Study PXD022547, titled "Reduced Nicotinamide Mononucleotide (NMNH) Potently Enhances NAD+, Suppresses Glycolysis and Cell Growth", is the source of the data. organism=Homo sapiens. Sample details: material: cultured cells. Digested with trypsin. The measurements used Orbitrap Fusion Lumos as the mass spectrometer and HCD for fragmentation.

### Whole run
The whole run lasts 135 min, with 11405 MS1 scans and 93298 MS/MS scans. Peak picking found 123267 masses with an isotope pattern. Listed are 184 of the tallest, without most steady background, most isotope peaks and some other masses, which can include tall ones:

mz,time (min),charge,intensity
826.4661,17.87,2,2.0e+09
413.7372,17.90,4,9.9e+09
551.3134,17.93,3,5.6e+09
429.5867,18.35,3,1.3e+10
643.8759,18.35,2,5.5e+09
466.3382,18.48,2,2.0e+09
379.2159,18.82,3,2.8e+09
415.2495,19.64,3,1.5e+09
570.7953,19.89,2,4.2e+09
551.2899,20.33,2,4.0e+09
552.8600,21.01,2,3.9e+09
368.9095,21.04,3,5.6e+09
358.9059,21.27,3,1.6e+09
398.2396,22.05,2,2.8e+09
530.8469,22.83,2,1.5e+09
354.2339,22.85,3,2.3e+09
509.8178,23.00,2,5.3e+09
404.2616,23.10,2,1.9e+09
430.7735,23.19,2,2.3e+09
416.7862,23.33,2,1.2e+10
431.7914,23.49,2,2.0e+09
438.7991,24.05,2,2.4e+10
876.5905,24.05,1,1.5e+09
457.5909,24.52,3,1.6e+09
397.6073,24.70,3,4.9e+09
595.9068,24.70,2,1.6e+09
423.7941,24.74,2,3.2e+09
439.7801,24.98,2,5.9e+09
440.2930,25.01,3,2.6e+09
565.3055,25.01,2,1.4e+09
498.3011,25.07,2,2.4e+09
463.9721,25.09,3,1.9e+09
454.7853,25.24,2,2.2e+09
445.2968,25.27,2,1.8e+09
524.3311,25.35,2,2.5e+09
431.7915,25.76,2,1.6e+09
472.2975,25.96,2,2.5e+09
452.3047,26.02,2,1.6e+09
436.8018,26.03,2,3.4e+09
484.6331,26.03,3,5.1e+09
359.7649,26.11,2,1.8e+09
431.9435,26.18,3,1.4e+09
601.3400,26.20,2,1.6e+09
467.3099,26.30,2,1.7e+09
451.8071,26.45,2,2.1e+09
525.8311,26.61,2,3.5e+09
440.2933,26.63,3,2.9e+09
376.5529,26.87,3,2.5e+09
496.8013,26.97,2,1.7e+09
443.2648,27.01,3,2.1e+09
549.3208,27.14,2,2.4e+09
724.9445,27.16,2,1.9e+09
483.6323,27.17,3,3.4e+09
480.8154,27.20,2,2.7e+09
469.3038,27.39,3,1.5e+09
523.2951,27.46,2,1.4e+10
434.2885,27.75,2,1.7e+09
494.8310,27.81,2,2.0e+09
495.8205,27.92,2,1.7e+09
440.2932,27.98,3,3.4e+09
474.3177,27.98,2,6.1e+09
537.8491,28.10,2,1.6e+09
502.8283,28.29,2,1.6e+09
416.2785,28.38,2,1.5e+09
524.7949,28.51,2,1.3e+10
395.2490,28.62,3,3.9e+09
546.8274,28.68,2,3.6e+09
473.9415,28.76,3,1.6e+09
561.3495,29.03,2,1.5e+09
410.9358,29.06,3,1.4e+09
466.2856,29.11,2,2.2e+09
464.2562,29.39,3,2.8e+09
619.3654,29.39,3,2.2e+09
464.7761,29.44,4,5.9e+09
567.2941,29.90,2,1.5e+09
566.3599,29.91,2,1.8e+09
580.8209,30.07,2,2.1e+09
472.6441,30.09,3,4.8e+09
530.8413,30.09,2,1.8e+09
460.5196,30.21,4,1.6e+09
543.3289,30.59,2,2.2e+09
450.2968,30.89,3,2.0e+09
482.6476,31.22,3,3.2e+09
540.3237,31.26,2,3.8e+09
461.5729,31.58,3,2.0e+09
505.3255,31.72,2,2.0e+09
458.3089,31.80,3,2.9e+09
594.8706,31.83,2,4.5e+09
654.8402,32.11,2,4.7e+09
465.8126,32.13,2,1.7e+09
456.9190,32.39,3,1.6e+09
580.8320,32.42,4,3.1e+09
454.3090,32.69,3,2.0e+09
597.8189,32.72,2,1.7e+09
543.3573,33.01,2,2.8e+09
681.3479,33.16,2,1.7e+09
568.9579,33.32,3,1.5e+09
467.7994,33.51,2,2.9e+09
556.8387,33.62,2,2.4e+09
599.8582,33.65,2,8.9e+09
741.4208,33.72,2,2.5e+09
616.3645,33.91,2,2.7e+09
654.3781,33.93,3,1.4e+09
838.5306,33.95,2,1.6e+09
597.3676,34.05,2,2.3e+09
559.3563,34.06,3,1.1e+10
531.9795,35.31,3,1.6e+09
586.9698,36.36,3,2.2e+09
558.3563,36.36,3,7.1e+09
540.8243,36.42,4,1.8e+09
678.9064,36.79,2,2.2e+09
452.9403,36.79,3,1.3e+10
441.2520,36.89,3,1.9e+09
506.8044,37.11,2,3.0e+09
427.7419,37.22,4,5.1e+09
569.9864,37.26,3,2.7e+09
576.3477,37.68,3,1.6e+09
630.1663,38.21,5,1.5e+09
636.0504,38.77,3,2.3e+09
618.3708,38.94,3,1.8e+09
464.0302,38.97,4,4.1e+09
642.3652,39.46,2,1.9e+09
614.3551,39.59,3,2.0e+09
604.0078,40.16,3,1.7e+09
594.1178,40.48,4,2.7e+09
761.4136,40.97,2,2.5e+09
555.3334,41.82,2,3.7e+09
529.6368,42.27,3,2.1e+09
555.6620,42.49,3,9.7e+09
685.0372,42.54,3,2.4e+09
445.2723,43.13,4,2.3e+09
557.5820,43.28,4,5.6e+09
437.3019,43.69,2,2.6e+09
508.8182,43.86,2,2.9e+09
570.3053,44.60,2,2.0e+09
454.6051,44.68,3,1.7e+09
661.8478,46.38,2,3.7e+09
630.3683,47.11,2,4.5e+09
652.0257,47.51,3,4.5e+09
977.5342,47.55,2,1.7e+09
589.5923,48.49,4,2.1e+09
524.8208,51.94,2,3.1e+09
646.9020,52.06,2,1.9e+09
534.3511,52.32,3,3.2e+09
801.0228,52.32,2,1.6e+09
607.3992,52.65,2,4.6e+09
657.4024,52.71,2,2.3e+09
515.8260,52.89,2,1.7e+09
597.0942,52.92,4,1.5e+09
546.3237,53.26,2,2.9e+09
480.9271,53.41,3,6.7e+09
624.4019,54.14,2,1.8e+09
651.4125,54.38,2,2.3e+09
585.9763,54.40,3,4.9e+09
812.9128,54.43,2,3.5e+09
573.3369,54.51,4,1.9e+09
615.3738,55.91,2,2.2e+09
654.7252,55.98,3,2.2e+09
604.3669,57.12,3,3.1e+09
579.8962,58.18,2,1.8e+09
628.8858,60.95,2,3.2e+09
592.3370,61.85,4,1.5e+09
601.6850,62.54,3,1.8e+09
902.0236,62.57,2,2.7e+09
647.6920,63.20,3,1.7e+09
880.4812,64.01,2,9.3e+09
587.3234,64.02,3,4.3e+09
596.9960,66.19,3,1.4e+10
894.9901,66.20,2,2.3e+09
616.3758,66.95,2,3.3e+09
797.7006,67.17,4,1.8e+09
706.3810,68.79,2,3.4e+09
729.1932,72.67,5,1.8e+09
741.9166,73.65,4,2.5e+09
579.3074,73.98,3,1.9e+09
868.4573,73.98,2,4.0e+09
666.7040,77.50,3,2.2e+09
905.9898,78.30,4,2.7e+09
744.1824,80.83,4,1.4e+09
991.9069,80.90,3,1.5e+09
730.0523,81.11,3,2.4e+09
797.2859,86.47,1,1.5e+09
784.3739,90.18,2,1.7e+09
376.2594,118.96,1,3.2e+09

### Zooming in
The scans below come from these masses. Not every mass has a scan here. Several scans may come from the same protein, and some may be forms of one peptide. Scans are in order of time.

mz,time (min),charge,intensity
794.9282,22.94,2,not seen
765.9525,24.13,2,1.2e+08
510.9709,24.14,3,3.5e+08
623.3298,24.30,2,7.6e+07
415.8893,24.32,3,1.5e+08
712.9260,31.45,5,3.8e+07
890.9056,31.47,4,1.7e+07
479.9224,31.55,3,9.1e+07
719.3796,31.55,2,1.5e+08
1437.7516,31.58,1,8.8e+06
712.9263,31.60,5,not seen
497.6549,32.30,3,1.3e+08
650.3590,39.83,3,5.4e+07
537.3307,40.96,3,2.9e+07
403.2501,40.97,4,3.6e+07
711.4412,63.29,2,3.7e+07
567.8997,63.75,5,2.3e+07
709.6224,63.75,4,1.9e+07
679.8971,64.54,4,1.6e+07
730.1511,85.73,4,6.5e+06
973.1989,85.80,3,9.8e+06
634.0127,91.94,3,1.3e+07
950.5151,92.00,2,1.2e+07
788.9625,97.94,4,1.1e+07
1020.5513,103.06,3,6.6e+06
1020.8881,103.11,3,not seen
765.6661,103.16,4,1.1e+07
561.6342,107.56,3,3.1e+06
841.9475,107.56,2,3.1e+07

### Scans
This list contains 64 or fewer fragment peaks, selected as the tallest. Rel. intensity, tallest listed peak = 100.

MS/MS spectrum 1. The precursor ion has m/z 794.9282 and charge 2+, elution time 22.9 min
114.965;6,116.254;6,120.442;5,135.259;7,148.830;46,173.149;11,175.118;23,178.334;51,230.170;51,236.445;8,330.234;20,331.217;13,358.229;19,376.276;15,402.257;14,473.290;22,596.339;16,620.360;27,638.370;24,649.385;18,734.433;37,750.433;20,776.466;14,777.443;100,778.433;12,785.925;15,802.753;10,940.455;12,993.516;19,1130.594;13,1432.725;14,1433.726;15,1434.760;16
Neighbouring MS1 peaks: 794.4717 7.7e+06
Best candidate: (+229.16)-QTHSQELC(+57.02)K(+229.16) - high, 99%
Protein: Kinesin-like protein KIF11 (KIF11, P52732)
Peak identities: 376.276 is y(1); 649.385 is y(3); 778.433 is y(4); 993.516 is y(6); 1130.594 is y(7); 358.229 is b(1); 596.339 is b(3); 940.455 is b(6); 330.234 is a(1); 785.925 is precursor-H2O 2+; 230.170 is cleaved tag

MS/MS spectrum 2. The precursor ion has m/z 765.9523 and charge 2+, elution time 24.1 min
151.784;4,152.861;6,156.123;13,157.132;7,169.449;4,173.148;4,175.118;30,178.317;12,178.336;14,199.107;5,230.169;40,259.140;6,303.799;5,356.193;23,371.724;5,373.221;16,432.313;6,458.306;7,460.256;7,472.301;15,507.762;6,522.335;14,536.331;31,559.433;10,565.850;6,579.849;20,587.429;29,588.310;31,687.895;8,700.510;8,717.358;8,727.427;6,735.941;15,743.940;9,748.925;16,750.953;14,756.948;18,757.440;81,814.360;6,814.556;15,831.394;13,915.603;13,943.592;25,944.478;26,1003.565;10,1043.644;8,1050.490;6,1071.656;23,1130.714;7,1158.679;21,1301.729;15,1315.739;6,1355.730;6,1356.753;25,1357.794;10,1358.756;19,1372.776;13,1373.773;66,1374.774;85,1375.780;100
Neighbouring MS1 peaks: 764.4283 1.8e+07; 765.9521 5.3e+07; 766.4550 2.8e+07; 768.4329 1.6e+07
Best candidate: (+229.16)-K(+229.16)LNEQSPTR - high, 99%
Protein: Vesicle-trafficking protein SEC22b (SEC22B, O75396)
Peak identities: 175.118 is y(1); 373.221 is y(3); 460.256 is y(4); 588.310 is y(5); 717.358 is y(6); 831.394 is y(7); 944.478 is y(8); 587.429 is b(1); 700.510 is b(2); 814.556 is b(3); 943.592 is b(4); 472.301 is b(4) 2+; 1071.656 is b(5); 536.331 is b(5) 2+; 1158.679 is b(6); 579.849 is b(6) 2+; 259.140 is y(2)-NH3; 356.193 is y(3)-NH3; 814.360 is y(7)-NH3; 559.433 is a(1); 915.603 is a(4); 756.948 is precursor-H2O 2+; 757.440 is precursor-NH3 2+; 199.107 is internal PT; 230.169 is cleaved tag

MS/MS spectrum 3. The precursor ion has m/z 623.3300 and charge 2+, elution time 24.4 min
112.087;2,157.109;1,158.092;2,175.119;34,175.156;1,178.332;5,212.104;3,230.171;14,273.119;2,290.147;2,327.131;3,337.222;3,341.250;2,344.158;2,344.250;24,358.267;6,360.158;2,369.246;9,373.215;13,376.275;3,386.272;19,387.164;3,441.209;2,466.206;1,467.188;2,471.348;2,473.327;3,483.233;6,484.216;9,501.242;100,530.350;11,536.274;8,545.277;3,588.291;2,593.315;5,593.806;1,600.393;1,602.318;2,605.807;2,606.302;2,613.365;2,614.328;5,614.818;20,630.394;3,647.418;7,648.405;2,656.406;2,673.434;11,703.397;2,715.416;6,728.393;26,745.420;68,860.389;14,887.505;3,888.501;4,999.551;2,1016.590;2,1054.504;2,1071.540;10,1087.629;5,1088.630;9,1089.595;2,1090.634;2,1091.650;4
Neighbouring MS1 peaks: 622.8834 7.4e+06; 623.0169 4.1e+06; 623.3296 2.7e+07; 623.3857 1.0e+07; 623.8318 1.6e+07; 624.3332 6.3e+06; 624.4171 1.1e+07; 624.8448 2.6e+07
Best candidate: (+229.16)-RPFDPNDR - high, 99%
Protein: Serine/arginine-rich splicing factor 7 (SRSF7, Q16629)
Peak identities: 175.119 is y(1); 290.147 is y(2); 501.242 is y(4); 860.389 is y(7); 386.272 is b(1); 630.394 is b(3); 745.420 is b(4); 373.215 is b(4) 2+; 1071.540 is b(7); 536.274 is b(7) 2+; 157.109 is y(1)-H2O; 158.092 is y(1)-NH3; 273.119 is y(2)-NH3; 387.164 is y(3)-NH3; 483.233 is y(4)-H2O; 484.216 is y(4)-NH3; 613.365 is b(3)-NH3; 728.393 is b(4)-NH3; 614.328 is precursor-H2O 2+; 614.818 is precursor-NH3 2+; 212.104 is internal PN; 327.131 is internal DPN; 360.158 is internal PFD; 112.087 is immonium R-NH3; 230.171 is cleaved tag

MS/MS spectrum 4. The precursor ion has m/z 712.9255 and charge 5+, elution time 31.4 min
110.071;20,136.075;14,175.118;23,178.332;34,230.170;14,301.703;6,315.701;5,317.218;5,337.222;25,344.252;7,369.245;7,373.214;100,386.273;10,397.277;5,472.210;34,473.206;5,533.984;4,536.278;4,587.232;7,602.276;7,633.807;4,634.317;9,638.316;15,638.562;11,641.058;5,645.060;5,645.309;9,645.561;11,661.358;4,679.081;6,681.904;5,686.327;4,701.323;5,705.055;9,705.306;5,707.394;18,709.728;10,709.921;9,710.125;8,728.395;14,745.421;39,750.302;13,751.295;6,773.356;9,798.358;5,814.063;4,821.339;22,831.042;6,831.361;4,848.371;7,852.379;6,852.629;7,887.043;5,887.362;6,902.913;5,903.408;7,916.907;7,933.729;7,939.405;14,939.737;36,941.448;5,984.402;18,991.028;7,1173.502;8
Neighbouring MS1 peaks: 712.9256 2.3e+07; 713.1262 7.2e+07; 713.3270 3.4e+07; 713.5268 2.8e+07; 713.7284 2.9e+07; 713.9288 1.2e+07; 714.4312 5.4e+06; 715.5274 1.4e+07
Against scan 3, the neutral mass is about 2314.95 Da heavier. Shared peaks include scan 3's b(1), b(4), b(4) 2+, b(7) 2+ and y(1).
Best candidate: (+229.16)-RPFDPNDRC(+57.02)YEC(+57.02)GEK(+229.16)GHYAYDC(+57.02)HR - fairly high, 90%
Protein: Serine/arginine-rich splicing factor 7 (SRSF7, Q16629)
Peak identities: 175.118 is y(1); 472.210 is y(3); 587.232 is y(4); 750.302 is y(5); 821.339 is y(6); 984.402 is y(7); 939.405 is y(20) 3+; 386.273 is b(1); 315.701 is b(3) 2+; 745.421 is b(4); 373.214 is b(4) 2+; 536.278 is b(7) 2+; 814.063 is b(16) 3+; 728.395 is b(4)-NH3; 110.071 is immonium H; 136.075 is immonium Y; 230.170 is cleaved tag; 939.737 is y(20) 3+ M+1

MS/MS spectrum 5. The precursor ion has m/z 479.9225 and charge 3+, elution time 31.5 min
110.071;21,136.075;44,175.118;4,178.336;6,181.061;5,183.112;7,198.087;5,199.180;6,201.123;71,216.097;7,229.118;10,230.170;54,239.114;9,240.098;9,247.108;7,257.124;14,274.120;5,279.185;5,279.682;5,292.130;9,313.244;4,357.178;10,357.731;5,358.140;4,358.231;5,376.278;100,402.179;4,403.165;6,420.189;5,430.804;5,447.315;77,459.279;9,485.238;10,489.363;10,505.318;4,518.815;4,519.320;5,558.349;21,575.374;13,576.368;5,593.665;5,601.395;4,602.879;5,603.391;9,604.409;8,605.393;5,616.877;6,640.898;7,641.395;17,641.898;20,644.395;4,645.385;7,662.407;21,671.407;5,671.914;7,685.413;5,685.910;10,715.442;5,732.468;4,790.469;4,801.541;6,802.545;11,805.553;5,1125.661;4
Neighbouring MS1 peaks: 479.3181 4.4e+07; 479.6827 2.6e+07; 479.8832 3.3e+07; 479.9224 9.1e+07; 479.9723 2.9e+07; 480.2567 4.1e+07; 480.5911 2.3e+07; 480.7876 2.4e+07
Best candidate: DLQQYQSQAK(+229.16) - high, 99%
Protein: Vesicle-trafficking protein SEC22b (SEC22B, O75396)
Peak identities: 376.278 is y(1); 447.315 is y(2); 575.374 is y(3); 662.407 is y(4); 790.469 is y(5); 229.118 is b(2); 357.178 is b(3); 485.238 is b(4); 558.349 is y(3)-NH3; 644.395 is y(4)-H2O; 645.385 is y(4)-NH3; 201.123 is a(2); 198.087 is internal QS-H2O; 216.097 is internal QS; 257.124 is internal QQ; 292.130 is internal QY; 420.189 is internal QQY; 136.075 is immonium Y; 230.170 is cleaved tag

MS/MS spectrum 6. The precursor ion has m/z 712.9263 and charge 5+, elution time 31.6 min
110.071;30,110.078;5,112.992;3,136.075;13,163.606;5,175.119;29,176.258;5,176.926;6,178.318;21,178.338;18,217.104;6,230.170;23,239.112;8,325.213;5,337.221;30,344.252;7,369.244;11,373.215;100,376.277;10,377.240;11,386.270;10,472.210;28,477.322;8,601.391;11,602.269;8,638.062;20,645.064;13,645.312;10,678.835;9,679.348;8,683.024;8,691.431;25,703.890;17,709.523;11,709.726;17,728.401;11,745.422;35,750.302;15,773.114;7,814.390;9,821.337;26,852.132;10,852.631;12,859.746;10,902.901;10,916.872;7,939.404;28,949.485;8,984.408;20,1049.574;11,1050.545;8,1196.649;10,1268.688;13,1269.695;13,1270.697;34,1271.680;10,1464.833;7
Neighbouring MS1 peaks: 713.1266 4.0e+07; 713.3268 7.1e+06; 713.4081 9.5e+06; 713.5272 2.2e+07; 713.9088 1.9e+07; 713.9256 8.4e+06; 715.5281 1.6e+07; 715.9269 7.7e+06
Same precursor as scan 4 and at about the same time. Shared peaks include that scan's b(4), b(4) 2+, y(1), y(3), y(5), y(6), y(7) and y(20) 3+.
Best candidate: (+229.16)-RPFDPNDRC(+57.02)YEC(+57.02)GEK(+229.16)GHYAYDC(+57.02)HR - fairly high, 90%
Protein: Serine/arginine-rich splicing factor 7 (SRSF7, Q16629)
Peak identities: 175.119 is y(1); 472.210 is y(3); 750.302 is y(5); 821.337 is y(6); 984.408 is y(7); 939.404 is y(20) 3+; 386.270 is b(1); 745.422 is b(4); 373.215 is b(4) 2+; 859.746 is b(17) 3+; 728.401 is b(4)-NH3; 709.523 is precursor-NH3 5+; 110.071 is immonium H; 136.075 is immonium Y; 230.170 is cleaved tag; 709.726 is precursor-NH3 5+ M+1

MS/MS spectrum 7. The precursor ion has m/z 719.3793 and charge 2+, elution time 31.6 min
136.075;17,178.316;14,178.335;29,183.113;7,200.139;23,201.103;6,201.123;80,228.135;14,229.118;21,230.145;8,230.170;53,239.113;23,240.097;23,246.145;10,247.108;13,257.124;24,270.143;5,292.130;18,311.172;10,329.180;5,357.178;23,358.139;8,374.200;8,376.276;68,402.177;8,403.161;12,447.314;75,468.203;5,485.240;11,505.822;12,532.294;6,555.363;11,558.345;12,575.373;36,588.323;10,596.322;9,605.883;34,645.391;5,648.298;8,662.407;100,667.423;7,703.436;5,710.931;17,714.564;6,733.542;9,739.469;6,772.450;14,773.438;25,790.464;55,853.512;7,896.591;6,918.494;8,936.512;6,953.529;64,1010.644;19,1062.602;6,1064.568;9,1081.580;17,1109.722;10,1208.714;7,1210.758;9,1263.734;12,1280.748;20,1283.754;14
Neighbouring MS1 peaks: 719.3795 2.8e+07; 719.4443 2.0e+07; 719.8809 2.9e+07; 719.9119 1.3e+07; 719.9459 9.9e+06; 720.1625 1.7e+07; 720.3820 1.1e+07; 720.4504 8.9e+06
The same neutral mass as scan 5, in a different charge state and at about the same time. Shared peaks include scan 5's b(2), b(3), b(4), y(1), y(2), y(3), y(4) and y(5).
Best candidate: DLQQYQSQAK(+229.16) - high, 99%
Protein: Vesicle-trafficking protein SEC22b (SEC22B, O75396)
Peak identities: 376.276 is y(1); 447.314 is y(2); 575.373 is y(3); 662.407 is y(4); 790.464 is y(5); 953.529 is y(6); 1081.580 is y(7); 229.118 is b(2); 357.178 is b(3); 485.240 is b(4); 648.298 is b(5); 558.345 is y(3)-NH3; 772.450 is y(5)-H2O; 773.438 is y(5)-NH3; 1064.568 is y(7)-NH3; 532.294 is y(7)-H2O 2+; 596.322 is y(8)-H2O 2+; 201.123 is a(2); 329.180 is a(3); 257.124 is internal QQ; 292.130 is internal QY; 136.075 is immonium Y; 230.170 is cleaved tag

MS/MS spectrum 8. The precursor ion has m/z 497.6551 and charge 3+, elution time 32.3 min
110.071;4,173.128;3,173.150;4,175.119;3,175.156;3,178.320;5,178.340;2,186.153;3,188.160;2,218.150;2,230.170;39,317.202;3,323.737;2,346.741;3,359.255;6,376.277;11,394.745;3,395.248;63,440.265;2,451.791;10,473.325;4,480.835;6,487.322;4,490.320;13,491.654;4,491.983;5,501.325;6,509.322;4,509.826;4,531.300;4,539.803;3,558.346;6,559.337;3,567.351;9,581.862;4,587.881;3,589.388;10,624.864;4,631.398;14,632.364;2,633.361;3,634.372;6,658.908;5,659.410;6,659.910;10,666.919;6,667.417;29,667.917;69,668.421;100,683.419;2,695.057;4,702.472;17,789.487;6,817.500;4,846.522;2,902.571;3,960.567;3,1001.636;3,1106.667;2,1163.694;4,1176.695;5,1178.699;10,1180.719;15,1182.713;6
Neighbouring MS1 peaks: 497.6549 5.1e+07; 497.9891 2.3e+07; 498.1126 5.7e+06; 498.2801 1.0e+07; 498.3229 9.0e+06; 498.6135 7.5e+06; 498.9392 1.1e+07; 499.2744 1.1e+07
Best candidate: (+229.16)-SK(+229.16)DIVNK(+229.16) - high, 99%
Protein: Kinesin-like protein KIF11 (KIF11, P52732)
Peak identities: 376.277 is y(1); 490.320 is y(2); 589.388 is y(3); 702.472 is y(4); 817.500 is y(5); 587.881 is y(6) 2+; 317.202 is b(1); 789.487 is b(3); 395.248 is b(3) 2+; 902.571 is b(4); 451.791 is b(4) 2+; 1001.636 is b(5); 501.325 is b(5) 2+; 558.346 is b(6) 2+; 491.654 is precursor-H2O 3+; 491.983 is precursor-NH3 3+; 230.170 is cleaved tag

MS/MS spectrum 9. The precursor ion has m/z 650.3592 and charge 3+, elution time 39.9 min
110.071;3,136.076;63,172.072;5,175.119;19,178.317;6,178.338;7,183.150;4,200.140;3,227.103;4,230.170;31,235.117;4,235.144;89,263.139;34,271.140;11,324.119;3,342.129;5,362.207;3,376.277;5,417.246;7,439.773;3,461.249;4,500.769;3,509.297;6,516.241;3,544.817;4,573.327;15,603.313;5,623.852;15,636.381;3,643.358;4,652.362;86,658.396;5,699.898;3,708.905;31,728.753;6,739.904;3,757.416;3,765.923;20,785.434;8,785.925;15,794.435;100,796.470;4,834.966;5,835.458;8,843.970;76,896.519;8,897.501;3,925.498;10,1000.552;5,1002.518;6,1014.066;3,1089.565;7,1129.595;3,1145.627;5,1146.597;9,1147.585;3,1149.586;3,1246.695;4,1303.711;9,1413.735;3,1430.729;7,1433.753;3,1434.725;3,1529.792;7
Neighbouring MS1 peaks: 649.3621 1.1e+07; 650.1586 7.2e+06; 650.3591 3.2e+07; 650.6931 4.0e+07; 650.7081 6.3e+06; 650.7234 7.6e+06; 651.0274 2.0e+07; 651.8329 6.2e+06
Best candidate: VYVGNLGTGAGK(+229.16)GELER - high, 99%
Protein: Serine/arginine-rich splicing factor 7 (SRSF7, Q16629)
Peak identities: 175.119 is y(1); 417.246 is y(3); 603.313 is y(5); 509.297 is y(7) 2+; 544.817 is y(8) 2+; 573.327 is y(9) 2+; 1246.695 is y(10); 623.852 is y(10) 2+; 1303.711 is y(11); 652.362 is y(11) 2+; 708.905 is y(12) 2+; 765.923 is y(13) 2+; 794.435 is y(14) 2+; 843.970 is y(15) 2+; 925.498 is y(16) 2+; 263.139 is b(2); 362.207 is b(3); 643.358 is y(11)-H2O 2+; 699.898 is y(12)-H2O 2+; 757.416 is y(13)-NH3 2+; 785.434 is y(14)-H2O 2+; 785.925 is y(14)-NH3 2+; 834.966 is y(15)-H2O 2+; 835.458 is y(15)-NH3 2+; 516.241 is b(5)-NH3; 235.144 is a(2); 172.072 is internal GN; 271.140 is internal VGN; 136.076 is immonium Y; 230.170 is cleaved tag

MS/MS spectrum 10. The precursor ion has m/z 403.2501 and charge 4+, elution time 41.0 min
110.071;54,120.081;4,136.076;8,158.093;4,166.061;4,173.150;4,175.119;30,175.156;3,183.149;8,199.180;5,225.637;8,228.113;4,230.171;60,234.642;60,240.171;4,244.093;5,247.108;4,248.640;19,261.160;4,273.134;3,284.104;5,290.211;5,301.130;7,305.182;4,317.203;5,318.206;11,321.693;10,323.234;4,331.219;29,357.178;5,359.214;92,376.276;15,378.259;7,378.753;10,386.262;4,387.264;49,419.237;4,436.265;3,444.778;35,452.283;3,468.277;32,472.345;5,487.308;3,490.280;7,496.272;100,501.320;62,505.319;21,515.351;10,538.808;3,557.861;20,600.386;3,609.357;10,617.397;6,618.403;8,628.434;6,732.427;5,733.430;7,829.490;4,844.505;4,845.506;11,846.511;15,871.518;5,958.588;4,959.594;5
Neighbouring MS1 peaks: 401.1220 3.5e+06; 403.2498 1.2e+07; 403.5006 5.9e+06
Best candidate: (+229.16)-EHLLDQLK(+229.16)R - high, 99%
Protein: Kinesin-like protein KIF11 (KIF11, P52732)
Peak identities: 175.119 is y(1); 323.234 is y(3) 2+; 387.264 is y(4) 2+; 444.778 is y(5) 2+; 501.320 is y(6) 2+; 557.861 is y(7) 2+; 359.214 is b(1); 496.272 is b(2); 248.640 is b(2) 2+; 609.357 is b(3); 305.182 is b(3) 2+; 419.237 is b(5) 2+; 158.093 is y(1)-NH3; 515.351 is y(2)-NH3; 628.434 is y(3)-NH3; 378.753 is y(4)-NH3 2+; 871.518 is y(5)-NH3; 436.265 is y(5)-NH3 2+; 331.219 is a(1); 468.277 is a(2); 244.093 is internal DQ; 357.178 is internal LDQ; 110.071 is immonium H; 230.171 is cleaved tag

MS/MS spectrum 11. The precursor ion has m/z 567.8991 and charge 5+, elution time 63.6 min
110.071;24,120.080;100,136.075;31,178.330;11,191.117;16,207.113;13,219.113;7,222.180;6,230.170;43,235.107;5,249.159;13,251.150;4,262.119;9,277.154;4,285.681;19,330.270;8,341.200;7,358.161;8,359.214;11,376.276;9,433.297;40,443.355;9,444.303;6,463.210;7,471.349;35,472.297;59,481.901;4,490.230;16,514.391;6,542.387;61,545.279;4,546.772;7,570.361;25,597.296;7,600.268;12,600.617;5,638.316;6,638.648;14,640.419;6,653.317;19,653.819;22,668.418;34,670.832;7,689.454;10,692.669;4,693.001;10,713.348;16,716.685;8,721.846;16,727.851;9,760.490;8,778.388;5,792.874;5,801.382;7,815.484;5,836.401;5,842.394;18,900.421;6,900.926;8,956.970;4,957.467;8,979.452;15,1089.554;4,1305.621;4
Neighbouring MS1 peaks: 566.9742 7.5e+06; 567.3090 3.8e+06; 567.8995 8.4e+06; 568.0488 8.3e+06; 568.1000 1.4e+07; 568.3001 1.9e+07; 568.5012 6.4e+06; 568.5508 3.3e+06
Best candidate: K(+229.16)LAFAYLEDLHSEFDEQHGK(+229.16) - high, 99%
Protein: Vesicle-trafficking protein SEC22b (SEC22B, O75396)
Peak identities: 376.276 is y(1); 433.297 is y(2); 570.361 is y(3); 285.681 is y(3) 2+; 1089.554 is y(7); 545.279 is y(7) 2+; 1305.621 is y(9); 653.317 is y(9) 2+; 721.846 is y(10) 2+; 778.388 is y(11) 2+; 900.421 is y(13) 2+; 600.617 is y(13) 3+; 956.970 is y(14) 2+; 638.316 is y(14) 3+; 692.669 is y(15) 3+; 471.349 is b(2); 542.387 is b(3); 689.454 is b(4); 760.490 is b(5); 341.200 is y(4)-NH3 2+; 330.270 is a(1); 443.355 is a(2); 514.391 is a(3); 191.117 is internal AF-CO; 207.113 is internal AY-CO; 219.113 is internal AF; 235.107 is internal AY; 249.159 is internal YL-CO; 251.150 is internal LH; 277.154 is internal YL; 358.161 is internal LED; 110.071 is immonium H; 120.080 is immonium F; 136.075 is immonium Y; 230.170 is cleaved tag; 638.648 is y(14) 3+ M+1; 653.819 is y(9) 2+ M+1; 693.001 is y(15) 3+ M+1; 900.926 is y(13) 2+ M+1; 957.467 is y(14) 2+ M+1

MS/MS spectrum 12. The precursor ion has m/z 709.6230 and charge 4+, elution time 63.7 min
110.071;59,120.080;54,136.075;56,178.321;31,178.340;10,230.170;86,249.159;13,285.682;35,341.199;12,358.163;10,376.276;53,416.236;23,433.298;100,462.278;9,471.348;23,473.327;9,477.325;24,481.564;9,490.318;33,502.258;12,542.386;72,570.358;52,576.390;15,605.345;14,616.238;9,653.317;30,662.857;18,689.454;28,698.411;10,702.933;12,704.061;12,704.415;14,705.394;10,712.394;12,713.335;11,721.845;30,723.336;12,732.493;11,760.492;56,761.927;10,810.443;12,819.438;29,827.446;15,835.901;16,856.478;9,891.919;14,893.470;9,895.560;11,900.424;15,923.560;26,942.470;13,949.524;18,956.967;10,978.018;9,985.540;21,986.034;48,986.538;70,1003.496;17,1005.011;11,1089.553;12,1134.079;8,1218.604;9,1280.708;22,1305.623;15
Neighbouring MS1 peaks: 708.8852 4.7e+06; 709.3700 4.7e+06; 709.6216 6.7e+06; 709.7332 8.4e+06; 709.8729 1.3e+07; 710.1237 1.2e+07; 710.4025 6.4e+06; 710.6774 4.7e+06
The same neutral mass as scan 11, at another charge and at about the same time. Recurring here: that scan's y(3), y(3) 2+, y(7), y(9), y(9) 2+, y(10) 2+, y(13) 2+ and y(14) 2+.
Best candidate: K(+229.16)LAFAYLEDLHSEFDEQHGK(+229.16) - high, 98%
Protein: Vesicle-trafficking protein SEC22b (SEC22B, O75396)
Peak identities: 376.276 is y(1); 433.298 is y(2); 570.358 is y(3); 285.682 is y(3) 2+; 698.411 is y(4); 827.446 is y(5); 1089.553 is y(7); 1218.604 is y(8); 1305.623 is y(9); 653.317 is y(9) 2+; 721.845 is y(10) 2+; 481.564 is y(10) 3+; 835.901 is y(12) 2+; 900.424 is y(13) 2+; 956.967 is y(14) 2+; 471.348 is b(2); 542.386 is b(3); 689.454 is b(4); 760.492 is b(5); 923.560 is b(6); 462.278 is b(6) 2+; 1280.708 is b(9); 1005.011 is b(15) 2+; 341.199 is y(4)-NH3 2+; 713.335 is y(10)-NH3 2+; 891.919 is y(13)-NH3 2+; 732.493 is a(5); 895.560 is a(6); 358.163 is internal LED; 110.071 is immonium H; 120.080 is immonium F; 136.075 is immonium Y; 230.170 is cleaved tag

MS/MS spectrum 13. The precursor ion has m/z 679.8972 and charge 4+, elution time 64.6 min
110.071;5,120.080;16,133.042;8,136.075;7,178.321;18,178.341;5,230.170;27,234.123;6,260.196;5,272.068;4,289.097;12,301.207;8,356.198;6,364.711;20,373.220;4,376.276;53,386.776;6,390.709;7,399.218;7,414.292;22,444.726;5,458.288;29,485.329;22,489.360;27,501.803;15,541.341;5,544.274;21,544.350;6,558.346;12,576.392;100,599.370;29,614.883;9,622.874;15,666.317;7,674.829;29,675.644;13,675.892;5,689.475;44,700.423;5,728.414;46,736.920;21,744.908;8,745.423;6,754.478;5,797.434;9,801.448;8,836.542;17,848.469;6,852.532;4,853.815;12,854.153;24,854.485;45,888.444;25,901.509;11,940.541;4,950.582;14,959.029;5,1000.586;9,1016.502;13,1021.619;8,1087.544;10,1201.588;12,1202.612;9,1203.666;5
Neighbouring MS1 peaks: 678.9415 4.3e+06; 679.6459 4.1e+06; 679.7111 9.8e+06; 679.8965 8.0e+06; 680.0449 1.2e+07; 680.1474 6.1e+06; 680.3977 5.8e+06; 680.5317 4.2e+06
Best candidate: (+229.16)-K(+229.16)NVDSILEDYANYK(+229.16)K(+229.16) - high, 99%
Protein: Mortality factor 4-like protein 1 (MORF4L1, Q9UBU8)
Peak identities: 376.276 is y(1); 541.341 is y(5) 2+; 622.874 is y(6) 2+; 744.908 is y(8) 2+; 801.448 is y(9) 2+; 901.509 is y(11) 2+; 959.029 is y(12) 2+; 458.288 is b(4) 2+; 501.803 is b(5) 2+; 558.346 is b(6) 2+; 614.883 is b(7) 2+; 736.920 is b(9) 2+; 728.414 is b(9)-NH3 2+; 675.644 is precursor-NH3 4+; 136.075 is immonium Y; 230.170 is cleaved tag; 675.892 is precursor-NH3 4+ M+1

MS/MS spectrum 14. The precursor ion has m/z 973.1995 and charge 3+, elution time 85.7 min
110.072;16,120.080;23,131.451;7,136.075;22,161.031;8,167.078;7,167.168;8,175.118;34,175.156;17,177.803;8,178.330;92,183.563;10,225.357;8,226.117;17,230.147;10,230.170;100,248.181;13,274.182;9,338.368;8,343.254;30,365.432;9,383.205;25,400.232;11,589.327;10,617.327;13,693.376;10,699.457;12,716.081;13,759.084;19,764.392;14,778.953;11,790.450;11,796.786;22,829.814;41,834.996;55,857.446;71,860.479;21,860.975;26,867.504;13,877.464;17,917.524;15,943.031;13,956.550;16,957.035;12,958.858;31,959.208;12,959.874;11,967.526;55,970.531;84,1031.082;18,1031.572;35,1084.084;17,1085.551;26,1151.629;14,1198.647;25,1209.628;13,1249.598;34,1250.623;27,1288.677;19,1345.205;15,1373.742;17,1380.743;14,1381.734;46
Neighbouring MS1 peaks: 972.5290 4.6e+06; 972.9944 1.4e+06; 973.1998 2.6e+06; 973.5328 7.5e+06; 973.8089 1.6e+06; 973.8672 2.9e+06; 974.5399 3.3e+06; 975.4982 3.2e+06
Best candidate: (+229.16)-LNC(+57.02)FLEQDLK(+229.16)LDIPTGTTPQR - high, 99%
Protein: Kinesin-like protein KIF11 (KIF11, P52732)
Peak identities: 175.118 is y(1); 400.232 is y(3); 857.446 is y(8); 970.531 is y(9); 1085.551 is y(10); 1198.647 is y(11); 834.996 is y(13) 2+; 956.550 is y(15) 2+; 343.254 is b(1); 617.327 is b(3); 764.392 is b(4); 877.464 is b(5); 1249.598 is b(8); 860.479 is b(10) 2+; 1031.082 is b(13) 2+; 383.205 is y(3)-NH3; 589.327 is a(3); 967.526 is precursor-NH3 3+; 226.117 is internal PQ; 699.457 is internal DLK(+229.16)L; 120.080 is immonium F; 230.170 is cleaved tag; 860.975 is b(10) 2+ M+1

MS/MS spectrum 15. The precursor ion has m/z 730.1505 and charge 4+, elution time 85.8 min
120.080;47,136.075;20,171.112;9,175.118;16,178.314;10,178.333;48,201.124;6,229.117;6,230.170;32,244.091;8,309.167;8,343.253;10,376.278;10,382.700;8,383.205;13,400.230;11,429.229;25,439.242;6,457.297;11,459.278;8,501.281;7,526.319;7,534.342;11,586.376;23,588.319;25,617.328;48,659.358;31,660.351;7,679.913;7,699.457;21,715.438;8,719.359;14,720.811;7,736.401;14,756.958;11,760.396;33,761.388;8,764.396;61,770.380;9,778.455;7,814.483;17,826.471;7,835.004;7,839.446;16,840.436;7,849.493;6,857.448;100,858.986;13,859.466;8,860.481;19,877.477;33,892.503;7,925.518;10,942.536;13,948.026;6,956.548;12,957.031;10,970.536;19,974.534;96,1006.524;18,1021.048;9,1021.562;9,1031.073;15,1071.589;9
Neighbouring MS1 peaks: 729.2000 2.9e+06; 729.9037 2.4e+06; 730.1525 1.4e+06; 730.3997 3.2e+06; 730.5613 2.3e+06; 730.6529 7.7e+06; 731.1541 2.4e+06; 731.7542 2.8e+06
The same neutral mass as scan 14, at another charge and at about the same time. Recurring here: scan 14's b(10) 2+, b(13) 2+, y(1), y(3), y(8), y(9), y(13) 2+ and y(15) 2+.
Best candidate: (+229.16)-LNC(+57.02)FLEQDLK(+229.16)LDIPTGTTPQR - high, 99%
Protein: Kinesin-like protein KIF11 (KIF11, P52732)
Peak identities: 175.118 is y(1); 400.230 is y(3); 501.281 is y(4); 659.358 is y(6); 760.396 is y(7); 857.448 is y(8); 429.229 is y(8) 2+; 970.536 is y(9); 778.455 is y(12) 2+; 835.004 is y(13) 2+; 892.503 is y(14) 2+; 956.548 is y(15) 2+; 1021.048 is y(16) 2+; 343.253 is b(1); 457.297 is b(2); 617.328 is b(3); 764.396 is b(4); 877.477 is b(5); 1006.524 is b(6); 860.481 is b(10) 2+; 974.534 is b(12) 2+; 1031.073 is b(13) 2+; 383.205 is y(3)-NH3; 839.446 is y(8)-H2O; 840.436 is y(8)-NH3; 826.471 is y(13)-NH3 2+; 948.026 is y(15)-NH3 2+; 859.466 is b(5)-H2O; 736.401 is a(4); 201.124 is internal DL-CO; 229.117 is internal DL; 244.091 is internal QD; 586.376 is internal DLK(+229.16); 699.457 is internal DLK(+229.16)L; 120.080 is immonium F; 230.170 is cleaved tag

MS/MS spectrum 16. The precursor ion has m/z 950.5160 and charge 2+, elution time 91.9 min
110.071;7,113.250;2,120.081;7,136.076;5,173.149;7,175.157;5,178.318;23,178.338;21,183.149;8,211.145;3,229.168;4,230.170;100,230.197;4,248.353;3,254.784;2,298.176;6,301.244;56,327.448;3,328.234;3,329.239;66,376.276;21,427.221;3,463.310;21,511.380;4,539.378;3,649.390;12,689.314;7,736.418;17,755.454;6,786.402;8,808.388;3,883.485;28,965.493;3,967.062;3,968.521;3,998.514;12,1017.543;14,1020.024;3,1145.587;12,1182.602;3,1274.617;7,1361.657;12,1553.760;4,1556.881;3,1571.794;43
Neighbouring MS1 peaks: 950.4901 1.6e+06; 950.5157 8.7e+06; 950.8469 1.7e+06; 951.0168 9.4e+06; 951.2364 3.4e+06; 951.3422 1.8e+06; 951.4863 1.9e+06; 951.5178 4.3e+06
Best candidate: (+229.16)-VPLSEFDFSWSK(+229.16) - high, 99%
Protein: ATP-dependent RNA helicase DDX18 (DDX18, Q9NVP1)
Peak identities: 376.276 is y(1); 463.310 is y(2); 649.390 is y(3); 736.418 is y(4); 883.485 is y(5); 998.514 is y(6); 1145.587 is y(7); 1274.617 is y(8); 1361.657 is y(9); 1571.794 is y(11); 786.402 is y(11) 2+; 329.239 is b(1); 539.378 is b(3); 755.454 is b(5); 1017.543 is b(7); 1553.760 is y(11)-H2O; 301.244 is a(1); 511.380 is a(3); 183.149 is internal PL-CO; 211.145 is internal PL; 298.176 is internal PLS; 427.221 is internal PLSE; 689.314 is internal PLSEFD; 120.081 is immonium F; 230.170 is cleaved tag

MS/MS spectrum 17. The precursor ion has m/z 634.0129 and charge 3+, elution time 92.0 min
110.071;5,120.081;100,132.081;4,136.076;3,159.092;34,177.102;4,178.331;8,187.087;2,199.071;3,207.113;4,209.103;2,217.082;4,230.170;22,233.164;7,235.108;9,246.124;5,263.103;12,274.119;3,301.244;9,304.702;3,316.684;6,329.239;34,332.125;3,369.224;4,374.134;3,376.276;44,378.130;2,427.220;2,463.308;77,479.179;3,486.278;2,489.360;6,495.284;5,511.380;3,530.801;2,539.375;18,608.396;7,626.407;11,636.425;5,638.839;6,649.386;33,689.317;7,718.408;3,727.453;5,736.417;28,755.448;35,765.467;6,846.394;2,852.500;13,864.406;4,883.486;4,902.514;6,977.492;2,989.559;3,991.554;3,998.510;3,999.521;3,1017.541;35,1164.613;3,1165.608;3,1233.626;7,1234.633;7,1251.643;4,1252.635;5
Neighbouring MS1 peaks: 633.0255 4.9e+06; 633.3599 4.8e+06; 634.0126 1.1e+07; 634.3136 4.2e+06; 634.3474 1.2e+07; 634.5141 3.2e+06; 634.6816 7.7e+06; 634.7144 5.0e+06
The same neutral mass as scan 16, at another charge and at about the same time. Shared peaks include scan 16's b(5), b(7), y(1), y(2), y(3), y(4), y(5) and y(6).
Best candidate: (+229.16)-VPLSEFDFSWSK(+229.16) - high, 99%
Protein: ATP-dependent RNA helicase DDX18 (DDX18, Q9NVP1)
Peak identities: 376.276 is y(1); 463.308 is y(2); 649.386 is y(3); 736.417 is y(4); 883.486 is y(5); 998.510 is y(6); 329.239 is b(1); 539.375 is b(3); 626.407 is b(4); 755.448 is b(5); 902.514 is b(6); 1017.541 is b(7); 1164.613 is b(8); 1251.643 is b(9); 316.684 is y(3)-NH3 2+; 718.408 is y(4)-H2O; 608.396 is b(4)-H2O; 1233.626 is b(9)-H2O; 301.244 is a(1); 511.380 is a(3); 727.453 is a(5); 199.071 is internal SE-H2O; 207.113 is internal FS-CO; 217.082 is internal SE; 235.108 is internal FS; 246.124 is internal SW-CO; 263.103 is internal FD; 274.119 is internal SW; 427.220 is internal PLSE; 479.179 is internal SEFD; 689.317 is internal PLSEFD; 120.081 is immonium F; 159.092 is immonium W; 230.170 is cleaved tag; 999.521 is y(6) M+1; 1165.608 is b(8) M+1; 1234.633 is b(9)-H2O M+1

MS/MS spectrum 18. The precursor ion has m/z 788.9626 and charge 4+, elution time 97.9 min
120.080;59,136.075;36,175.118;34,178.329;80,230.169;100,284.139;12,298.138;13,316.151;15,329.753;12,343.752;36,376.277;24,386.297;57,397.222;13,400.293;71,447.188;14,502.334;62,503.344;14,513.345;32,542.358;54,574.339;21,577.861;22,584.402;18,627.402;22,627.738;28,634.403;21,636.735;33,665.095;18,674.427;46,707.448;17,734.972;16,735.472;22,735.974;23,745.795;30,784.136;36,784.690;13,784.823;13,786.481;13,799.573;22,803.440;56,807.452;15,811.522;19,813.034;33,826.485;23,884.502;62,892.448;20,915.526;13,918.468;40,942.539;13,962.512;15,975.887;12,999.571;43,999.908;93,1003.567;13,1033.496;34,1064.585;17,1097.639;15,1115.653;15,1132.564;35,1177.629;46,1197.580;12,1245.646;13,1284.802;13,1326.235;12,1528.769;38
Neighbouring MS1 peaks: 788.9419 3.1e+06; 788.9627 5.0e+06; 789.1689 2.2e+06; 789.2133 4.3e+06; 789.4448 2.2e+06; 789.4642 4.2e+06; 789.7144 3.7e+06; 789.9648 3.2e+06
Best candidate: (+229.16)-VK(+229.16)IPEELK(+229.16)PWLVDDWDLITR - high, 99%
Protein: Mortality factor 4-like protein 1 (MORF4L1, Q9UBU8)
Peak identities: 175.118 is y(1); 502.334 is y(4); 803.440 is y(6); 918.468 is y(7); 1033.496 is y(8); 1132.564 is y(9); 1245.646 is y(10); 1528.769 is y(12); 1064.585 is y(15) 2+; 1177.629 is y(17) 2+; 343.752 is b(2) 2+; 799.573 is b(3); 400.293 is b(3) 2+; 513.345 is b(5) 2+; 577.861 is b(6) 2+; 634.403 is b(7) 2+; 813.034 is b(8) 2+; 542.358 is b(8) 3+; 636.735 is b(10) 3+; 674.427 is b(11) 3+; 707.448 is b(12) 3+; 745.795 is b(13) 3+; 784.136 is b(14) 3+; 884.502 is b(16) 3+; 284.139 is internal PW; 397.222 is internal PWL; 826.485 is internal PEELK(+229.16); 230.169 is cleaved tag

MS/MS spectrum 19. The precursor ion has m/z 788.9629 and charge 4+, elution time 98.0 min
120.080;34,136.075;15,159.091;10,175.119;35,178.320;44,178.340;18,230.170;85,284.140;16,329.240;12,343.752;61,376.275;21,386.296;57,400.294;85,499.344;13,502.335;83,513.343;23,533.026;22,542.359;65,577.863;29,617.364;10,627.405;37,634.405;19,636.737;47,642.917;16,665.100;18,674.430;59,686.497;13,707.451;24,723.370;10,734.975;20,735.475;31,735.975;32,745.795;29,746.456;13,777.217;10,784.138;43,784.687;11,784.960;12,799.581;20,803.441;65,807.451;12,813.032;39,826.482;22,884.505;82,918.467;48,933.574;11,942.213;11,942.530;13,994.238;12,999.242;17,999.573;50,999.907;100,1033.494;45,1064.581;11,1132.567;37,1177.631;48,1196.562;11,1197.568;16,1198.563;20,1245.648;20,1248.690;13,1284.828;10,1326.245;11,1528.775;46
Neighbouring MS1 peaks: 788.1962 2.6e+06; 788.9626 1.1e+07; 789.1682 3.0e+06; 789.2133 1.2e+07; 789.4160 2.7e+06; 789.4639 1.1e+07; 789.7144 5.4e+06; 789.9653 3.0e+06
Same precursor as scan 18 and at about the same time. The peaks in common include that scan's y(6), y(7), y(8), y(9), y(10), y(12), y(15) 2+ and y(17) 2+.
Best candidate: (+229.16)-VK(+229.16)IPEELK(+229.16)PWLVDDWDLITR - high, 99%
Protein: Mortality factor 4-like protein 1 (MORF4L1, Q9UBU8)
Peak identities: 175.119 is y(1); 502.335 is y(4); 617.364 is y(5); 803.441 is y(6); 918.467 is y(7); 1033.494 is y(8); 1132.567 is y(9); 1245.648 is y(10); 1528.775 is y(12); 1064.581 is y(15) 2+; 1177.631 is y(17) 2+; 942.213 is y(19) 3+; 329.240 is b(1); 686.497 is b(2); 343.752 is b(2) 2+; 799.581 is b(3); 400.294 is b(3) 2+; 513.343 is b(5) 2+; 577.863 is b(6) 2+; 634.405 is b(7) 2+; 813.032 is b(8) 2+; 542.359 is b(8) 3+; 636.737 is b(10) 3+; 674.430 is b(11) 3+; 707.451 is b(12) 3+; 745.795 is b(13) 3+; 784.138 is b(14) 3+; 1326.245 is b(16) 2+; 884.505 is b(16) 3+; 284.140 is internal PW; 826.482 is internal PEELK(+229.16); 159.091 is immonium W; 230.170 is cleaved tag

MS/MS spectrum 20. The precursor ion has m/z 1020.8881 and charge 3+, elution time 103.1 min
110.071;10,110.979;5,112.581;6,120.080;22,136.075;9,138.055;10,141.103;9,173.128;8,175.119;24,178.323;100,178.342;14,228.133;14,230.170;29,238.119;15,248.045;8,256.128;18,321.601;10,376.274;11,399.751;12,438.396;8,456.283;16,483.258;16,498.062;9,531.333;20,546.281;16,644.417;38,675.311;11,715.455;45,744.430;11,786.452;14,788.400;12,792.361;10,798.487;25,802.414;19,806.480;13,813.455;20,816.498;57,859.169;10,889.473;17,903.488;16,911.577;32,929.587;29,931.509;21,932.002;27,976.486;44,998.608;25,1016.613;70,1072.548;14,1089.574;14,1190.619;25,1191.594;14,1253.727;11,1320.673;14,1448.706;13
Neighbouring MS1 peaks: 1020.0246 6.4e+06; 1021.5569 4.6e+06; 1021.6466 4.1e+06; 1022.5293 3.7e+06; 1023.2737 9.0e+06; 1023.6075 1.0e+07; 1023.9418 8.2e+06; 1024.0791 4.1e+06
Best candidate: (+229.16)-TSIIATISPASLNLEETLSTLEYAHR isolated at M+1 - high, 99%
Protein: Kinesin-like protein KIF11 (KIF11, P52732)
Peak identities: 175.119 is y(1); 546.281 is y(4); 675.311 is y(5); 788.400 is y(6); 976.486 is y(8); 1089.574 is y(9); 1190.619 is y(10); 1448.706 is y(12); 531.333 is b(3); 644.417 is b(4); 715.455 is b(5); 816.498 is b(6); 929.587 is b(7); 1016.613 is b(8); 1072.548 is y(9)-NH3; 798.487 is b(6)-H2O; 911.577 is b(7)-H2O; 998.608 is b(8)-H2O; 1253.727 is b(11)-H2O; 228.133 is internal LN; 238.119 is internal SPA-H2O; 256.128 is internal SPA; 483.258 is internal PASLN; 110.071 is immonium H; 136.075 is immonium Y; 230.170 is cleaved tag

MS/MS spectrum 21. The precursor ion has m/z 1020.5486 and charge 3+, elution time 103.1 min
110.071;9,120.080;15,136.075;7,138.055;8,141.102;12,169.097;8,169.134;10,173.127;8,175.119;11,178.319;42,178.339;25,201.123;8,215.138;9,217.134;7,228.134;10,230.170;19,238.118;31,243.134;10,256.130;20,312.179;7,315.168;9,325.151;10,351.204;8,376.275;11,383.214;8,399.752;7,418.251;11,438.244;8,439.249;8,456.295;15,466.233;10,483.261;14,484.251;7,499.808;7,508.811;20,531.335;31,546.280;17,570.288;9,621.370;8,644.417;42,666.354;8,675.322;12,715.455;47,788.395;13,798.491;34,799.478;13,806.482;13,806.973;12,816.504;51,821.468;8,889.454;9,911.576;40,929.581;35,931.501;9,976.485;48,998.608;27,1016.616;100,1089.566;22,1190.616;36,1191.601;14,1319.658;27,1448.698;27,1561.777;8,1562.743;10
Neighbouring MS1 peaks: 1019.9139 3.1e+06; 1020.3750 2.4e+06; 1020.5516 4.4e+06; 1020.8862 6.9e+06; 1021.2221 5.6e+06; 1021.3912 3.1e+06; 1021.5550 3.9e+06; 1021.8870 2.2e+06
Best candidate: (+229.16)-TSIIATISPASLNLEETLSTLEYAHR - high, 99%
Protein: Kinesin-like protein KIF11 (KIF11, P52732)
Peak identities: 175.119 is y(1); 312.179 is y(2); 383.214 is y(3); 546.280 is y(4); 675.322 is y(5); 788.395 is y(6); 889.454 is y(7); 976.485 is y(8); 1089.566 is y(9); 1190.616 is y(10); 1319.658 is y(11); 1448.698 is y(12); 1561.777 is y(13); 418.251 is b(2); 531.335 is b(3); 644.417 is b(4); 715.455 is b(5); 816.504 is b(6); 929.581 is b(7); 1016.616 is b(8); 798.491 is b(6)-H2O; 911.576 is b(7)-H2O; 998.608 is b(8)-H2O; 141.102 is internal PA-CO; 169.097 is internal PA; 173.127 is internal SI-CO; 201.123 is internal SI; 215.138 is internal TI; 228.134 is internal LN; 238.118 is internal SPA-H2O; 243.134 is internal LE; 256.130 is internal SPA; 315.168 is internal SLN; 110.071 is immonium H; 136.075 is immonium Y; 230.170 is cleaved tag

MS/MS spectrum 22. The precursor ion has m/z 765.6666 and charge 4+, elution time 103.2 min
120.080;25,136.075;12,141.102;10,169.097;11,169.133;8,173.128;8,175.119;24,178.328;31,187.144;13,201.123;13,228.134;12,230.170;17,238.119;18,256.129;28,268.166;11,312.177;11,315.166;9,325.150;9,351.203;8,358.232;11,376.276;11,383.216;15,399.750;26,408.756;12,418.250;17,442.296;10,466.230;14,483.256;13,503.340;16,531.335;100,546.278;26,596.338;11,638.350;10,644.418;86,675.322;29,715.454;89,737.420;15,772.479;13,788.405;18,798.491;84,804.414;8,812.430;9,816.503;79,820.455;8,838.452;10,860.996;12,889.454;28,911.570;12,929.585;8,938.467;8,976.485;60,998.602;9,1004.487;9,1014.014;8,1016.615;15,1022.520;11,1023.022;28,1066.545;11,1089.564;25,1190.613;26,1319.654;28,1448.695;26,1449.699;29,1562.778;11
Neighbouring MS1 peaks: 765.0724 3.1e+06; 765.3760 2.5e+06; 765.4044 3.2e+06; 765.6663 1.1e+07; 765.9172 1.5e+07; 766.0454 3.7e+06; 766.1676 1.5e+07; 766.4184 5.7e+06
Same neutral mass as scan 21, in a different charge state and at about the same time. Recurring here: that scan's y(5), y(6), y(7), y(8), y(9), y(10), y(11) and y(12).
Best candidate: (+229.16)-TSIIATISPASLNLEETLSTLEYAHR - high, 99%
Protein: Kinesin-like protein KIF11 (KIF11, P52732)
Peak identities: 175.119 is y(1); 312.177 is y(2); 383.216 is y(3); 546.278 is y(4); 675.322 is y(5); 788.405 is y(6); 889.454 is y(7); 976.485 is y(8); 1089.564 is y(9); 1190.613 is y(10); 1319.654 is y(11); 1448.695 is y(12); 938.467 is y(16) 2+; 1022.520 is y(18) 2+; 418.250 is b(2); 531.335 is b(3); 644.418 is b(4); 715.454 is b(5); 816.503 is b(6); 929.585 is b(7); 1016.615 is b(8); 1014.014 is y(18)-NH3 2+; 798.491 is b(6)-H2O; 911.570 is b(7)-H2O; 998.602 is b(8)-H2O; 503.340 is a(3); 141.102 is internal PA-CO; 169.097 is internal PA; 173.128 is internal SI-CO; 201.123 is internal SI; 228.134 is internal LN; 238.119 is internal SPA-H2O; 256.129 is internal SPA; 315.166 is internal SLN; 483.256 is internal PASLN; 596.338 is internal PASLNL; 136.075 is immonium Y; 230.170 is cleaved tag; 1449.699 is y(12) M+1

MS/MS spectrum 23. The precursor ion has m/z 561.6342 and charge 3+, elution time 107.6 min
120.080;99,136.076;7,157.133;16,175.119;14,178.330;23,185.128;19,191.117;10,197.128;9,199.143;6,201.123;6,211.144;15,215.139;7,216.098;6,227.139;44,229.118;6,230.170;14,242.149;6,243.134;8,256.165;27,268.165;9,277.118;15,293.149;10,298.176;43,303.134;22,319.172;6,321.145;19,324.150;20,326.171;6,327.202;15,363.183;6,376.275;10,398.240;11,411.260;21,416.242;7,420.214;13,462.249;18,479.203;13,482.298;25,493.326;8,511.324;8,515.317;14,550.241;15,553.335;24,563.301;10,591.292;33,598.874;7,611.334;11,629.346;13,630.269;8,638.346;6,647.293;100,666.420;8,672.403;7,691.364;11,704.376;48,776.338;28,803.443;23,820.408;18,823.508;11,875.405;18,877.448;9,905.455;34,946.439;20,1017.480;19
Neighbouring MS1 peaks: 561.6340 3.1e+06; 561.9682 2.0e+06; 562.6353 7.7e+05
Best candidate: (+42.01)-ALALAALAAVEPAC(+57.02)GSR - high, 99%
Protein: NEDD4 family-interacting protein 1 (NDFIP1, Q9BT67)
Peak identities: 175.119 is y(1); 319.172 is y(3); 479.203 is y(4); 550.241 is y(5); 647.293 is y(6); 324.150 is y(6) 2+; 776.338 is y(7); 875.405 is y(8); 946.439 is y(9); 1017.480 is y(10); 227.139 is b(2); 298.176 is b(3); 411.260 is b(4); 482.298 is b(5); 553.335 is b(6); 666.420 is b(7); 630.269 is y(6)-NH3; 199.143 is a(2); 242.149 is internal AAV; 256.165 is internal ALA; 326.171 is internal VEP; 327.202 is internal ALAA

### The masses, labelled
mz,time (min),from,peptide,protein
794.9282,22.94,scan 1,(+229.16)-QTHSQELC(+57.02)K(+229.16),KIF11
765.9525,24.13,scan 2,(+229.16)-K(+229.16)LNEQSPTR,SEC22B
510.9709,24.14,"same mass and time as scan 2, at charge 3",(+229.16)-K(+229.16)LNEQSPTR,SEC22B
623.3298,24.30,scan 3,(+229.16)-RPFDPNDR,SRSF7
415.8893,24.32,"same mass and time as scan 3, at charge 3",(+229.16)-RPFDPNDR,SRSF7
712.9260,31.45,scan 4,(+229.16)-RPFDPNDRC(+57.02)YEC(+57.02)GEK(+229.16)GHYAYDC(+57.02)HR,SRSF7
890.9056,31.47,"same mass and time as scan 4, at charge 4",(+229.16)-RPFDPNDRC(+57.02)YEC(+57.02)GEK(+229.16)GHYAYDC(+57.02)HR,SRSF7
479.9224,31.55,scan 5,DLQQYQSQAK(+229.16),SEC22B
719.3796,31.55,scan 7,DLQQYQSQAK(+229.16),SEC22B
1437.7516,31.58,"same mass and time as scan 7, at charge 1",DLQQYQSQAK(+229.16),SEC22B
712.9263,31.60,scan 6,(+229.16)-RPFDPNDRC(+57.02)YEC(+57.02)GEK(+229.16)GHYAYDC(+57.02)HR,SRSF7
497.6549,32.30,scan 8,(+229.16)-SK(+229.16)DIVNK(+229.16),KIF11
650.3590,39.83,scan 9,VYVGNLGTGAGK(+229.16)GELER,SRSF7
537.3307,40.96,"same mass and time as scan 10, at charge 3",(+229.16)-EHLLDQLK(+229.16)R,KIF11
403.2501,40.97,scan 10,(+229.16)-EHLLDQLK(+229.16)R,KIF11
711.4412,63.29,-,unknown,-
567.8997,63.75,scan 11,K(+229.16)LAFAYLEDLHSEFDEQHGK(+229.16),SEC22B
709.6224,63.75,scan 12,K(+229.16)LAFAYLEDLHSEFDEQHGK(+229.16),SEC22B
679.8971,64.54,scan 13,(+229.16)-K(+229.16)NVDSILEDYANYK(+229.16)K(+229.16),MORF4L1
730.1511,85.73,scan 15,(+229.16)-LNC(+57.02)FLEQDLK(+229.16)LDIPTGTTPQR,KIF11
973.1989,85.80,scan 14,(+229.16)-LNC(+57.02)FLEQDLK(+229.16)LDIPTGTTPQR,KIF11
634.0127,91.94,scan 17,(+229.16)-VPLSEFDFSWSK(+229.16),DDX18
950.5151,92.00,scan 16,(+229.16)-VPLSEFDFSWSK(+229.16),DDX18
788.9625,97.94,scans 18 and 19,(+229.16)-VK(+229.16)IPEELK(+229.16)PWLVDDWDLITR,MORF4L1
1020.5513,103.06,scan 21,(+229.16)-TSIIATISPASLNLEETLSTLEYAHR,KIF11
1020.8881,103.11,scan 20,(+229.16)-TSIIATISPASLNLEETLSTLEYAHR isolated at M+1,KIF11
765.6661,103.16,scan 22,(+229.16)-TSIIATISPASLNLEETLSTLEYAHR,KIF11
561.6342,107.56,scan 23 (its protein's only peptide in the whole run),(+42.01)-ALALAALAAVEPAC(+57.02)GSR,NDFIP1 (rests on one peptide)
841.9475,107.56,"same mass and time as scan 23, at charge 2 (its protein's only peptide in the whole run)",(+42.01)-ALALAALAAVEPAC(+57.02)GSR,NDFIP1 (rests on one peptide)

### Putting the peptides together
- Scans 1, 8, 10, 14, 15, 20, 21 and 22: 5 peptides of Kinesin-like protein KIF11 (KIF11, P52732). These scans cover residues 330-355, 716-724, 758-764, 909-929 and 945-953 of its 1056 residues.
- Scans 2, 5, 7, 11 and 12: 3 peptides of Vesicle-trafficking protein SEC22b (SEC22B, O75396). These scans cover residues 29-38, 43-51 and 82-101 of its 215 residues.
- Scans 3, 4, 6 and 9: 3 peptides of Serine/arginine-rich splicing factor 7 (SRSF7, Q16629). These scans cover residues 13-29 and 98-121 of its 238 residues.
- Scans 13, 18 and 19: 2 peptides of Mortality factor 4-like protein 1 (MORF4L1, Q9UBU8). These scans cover residues 197-216 and 227-241 of its 362 residues.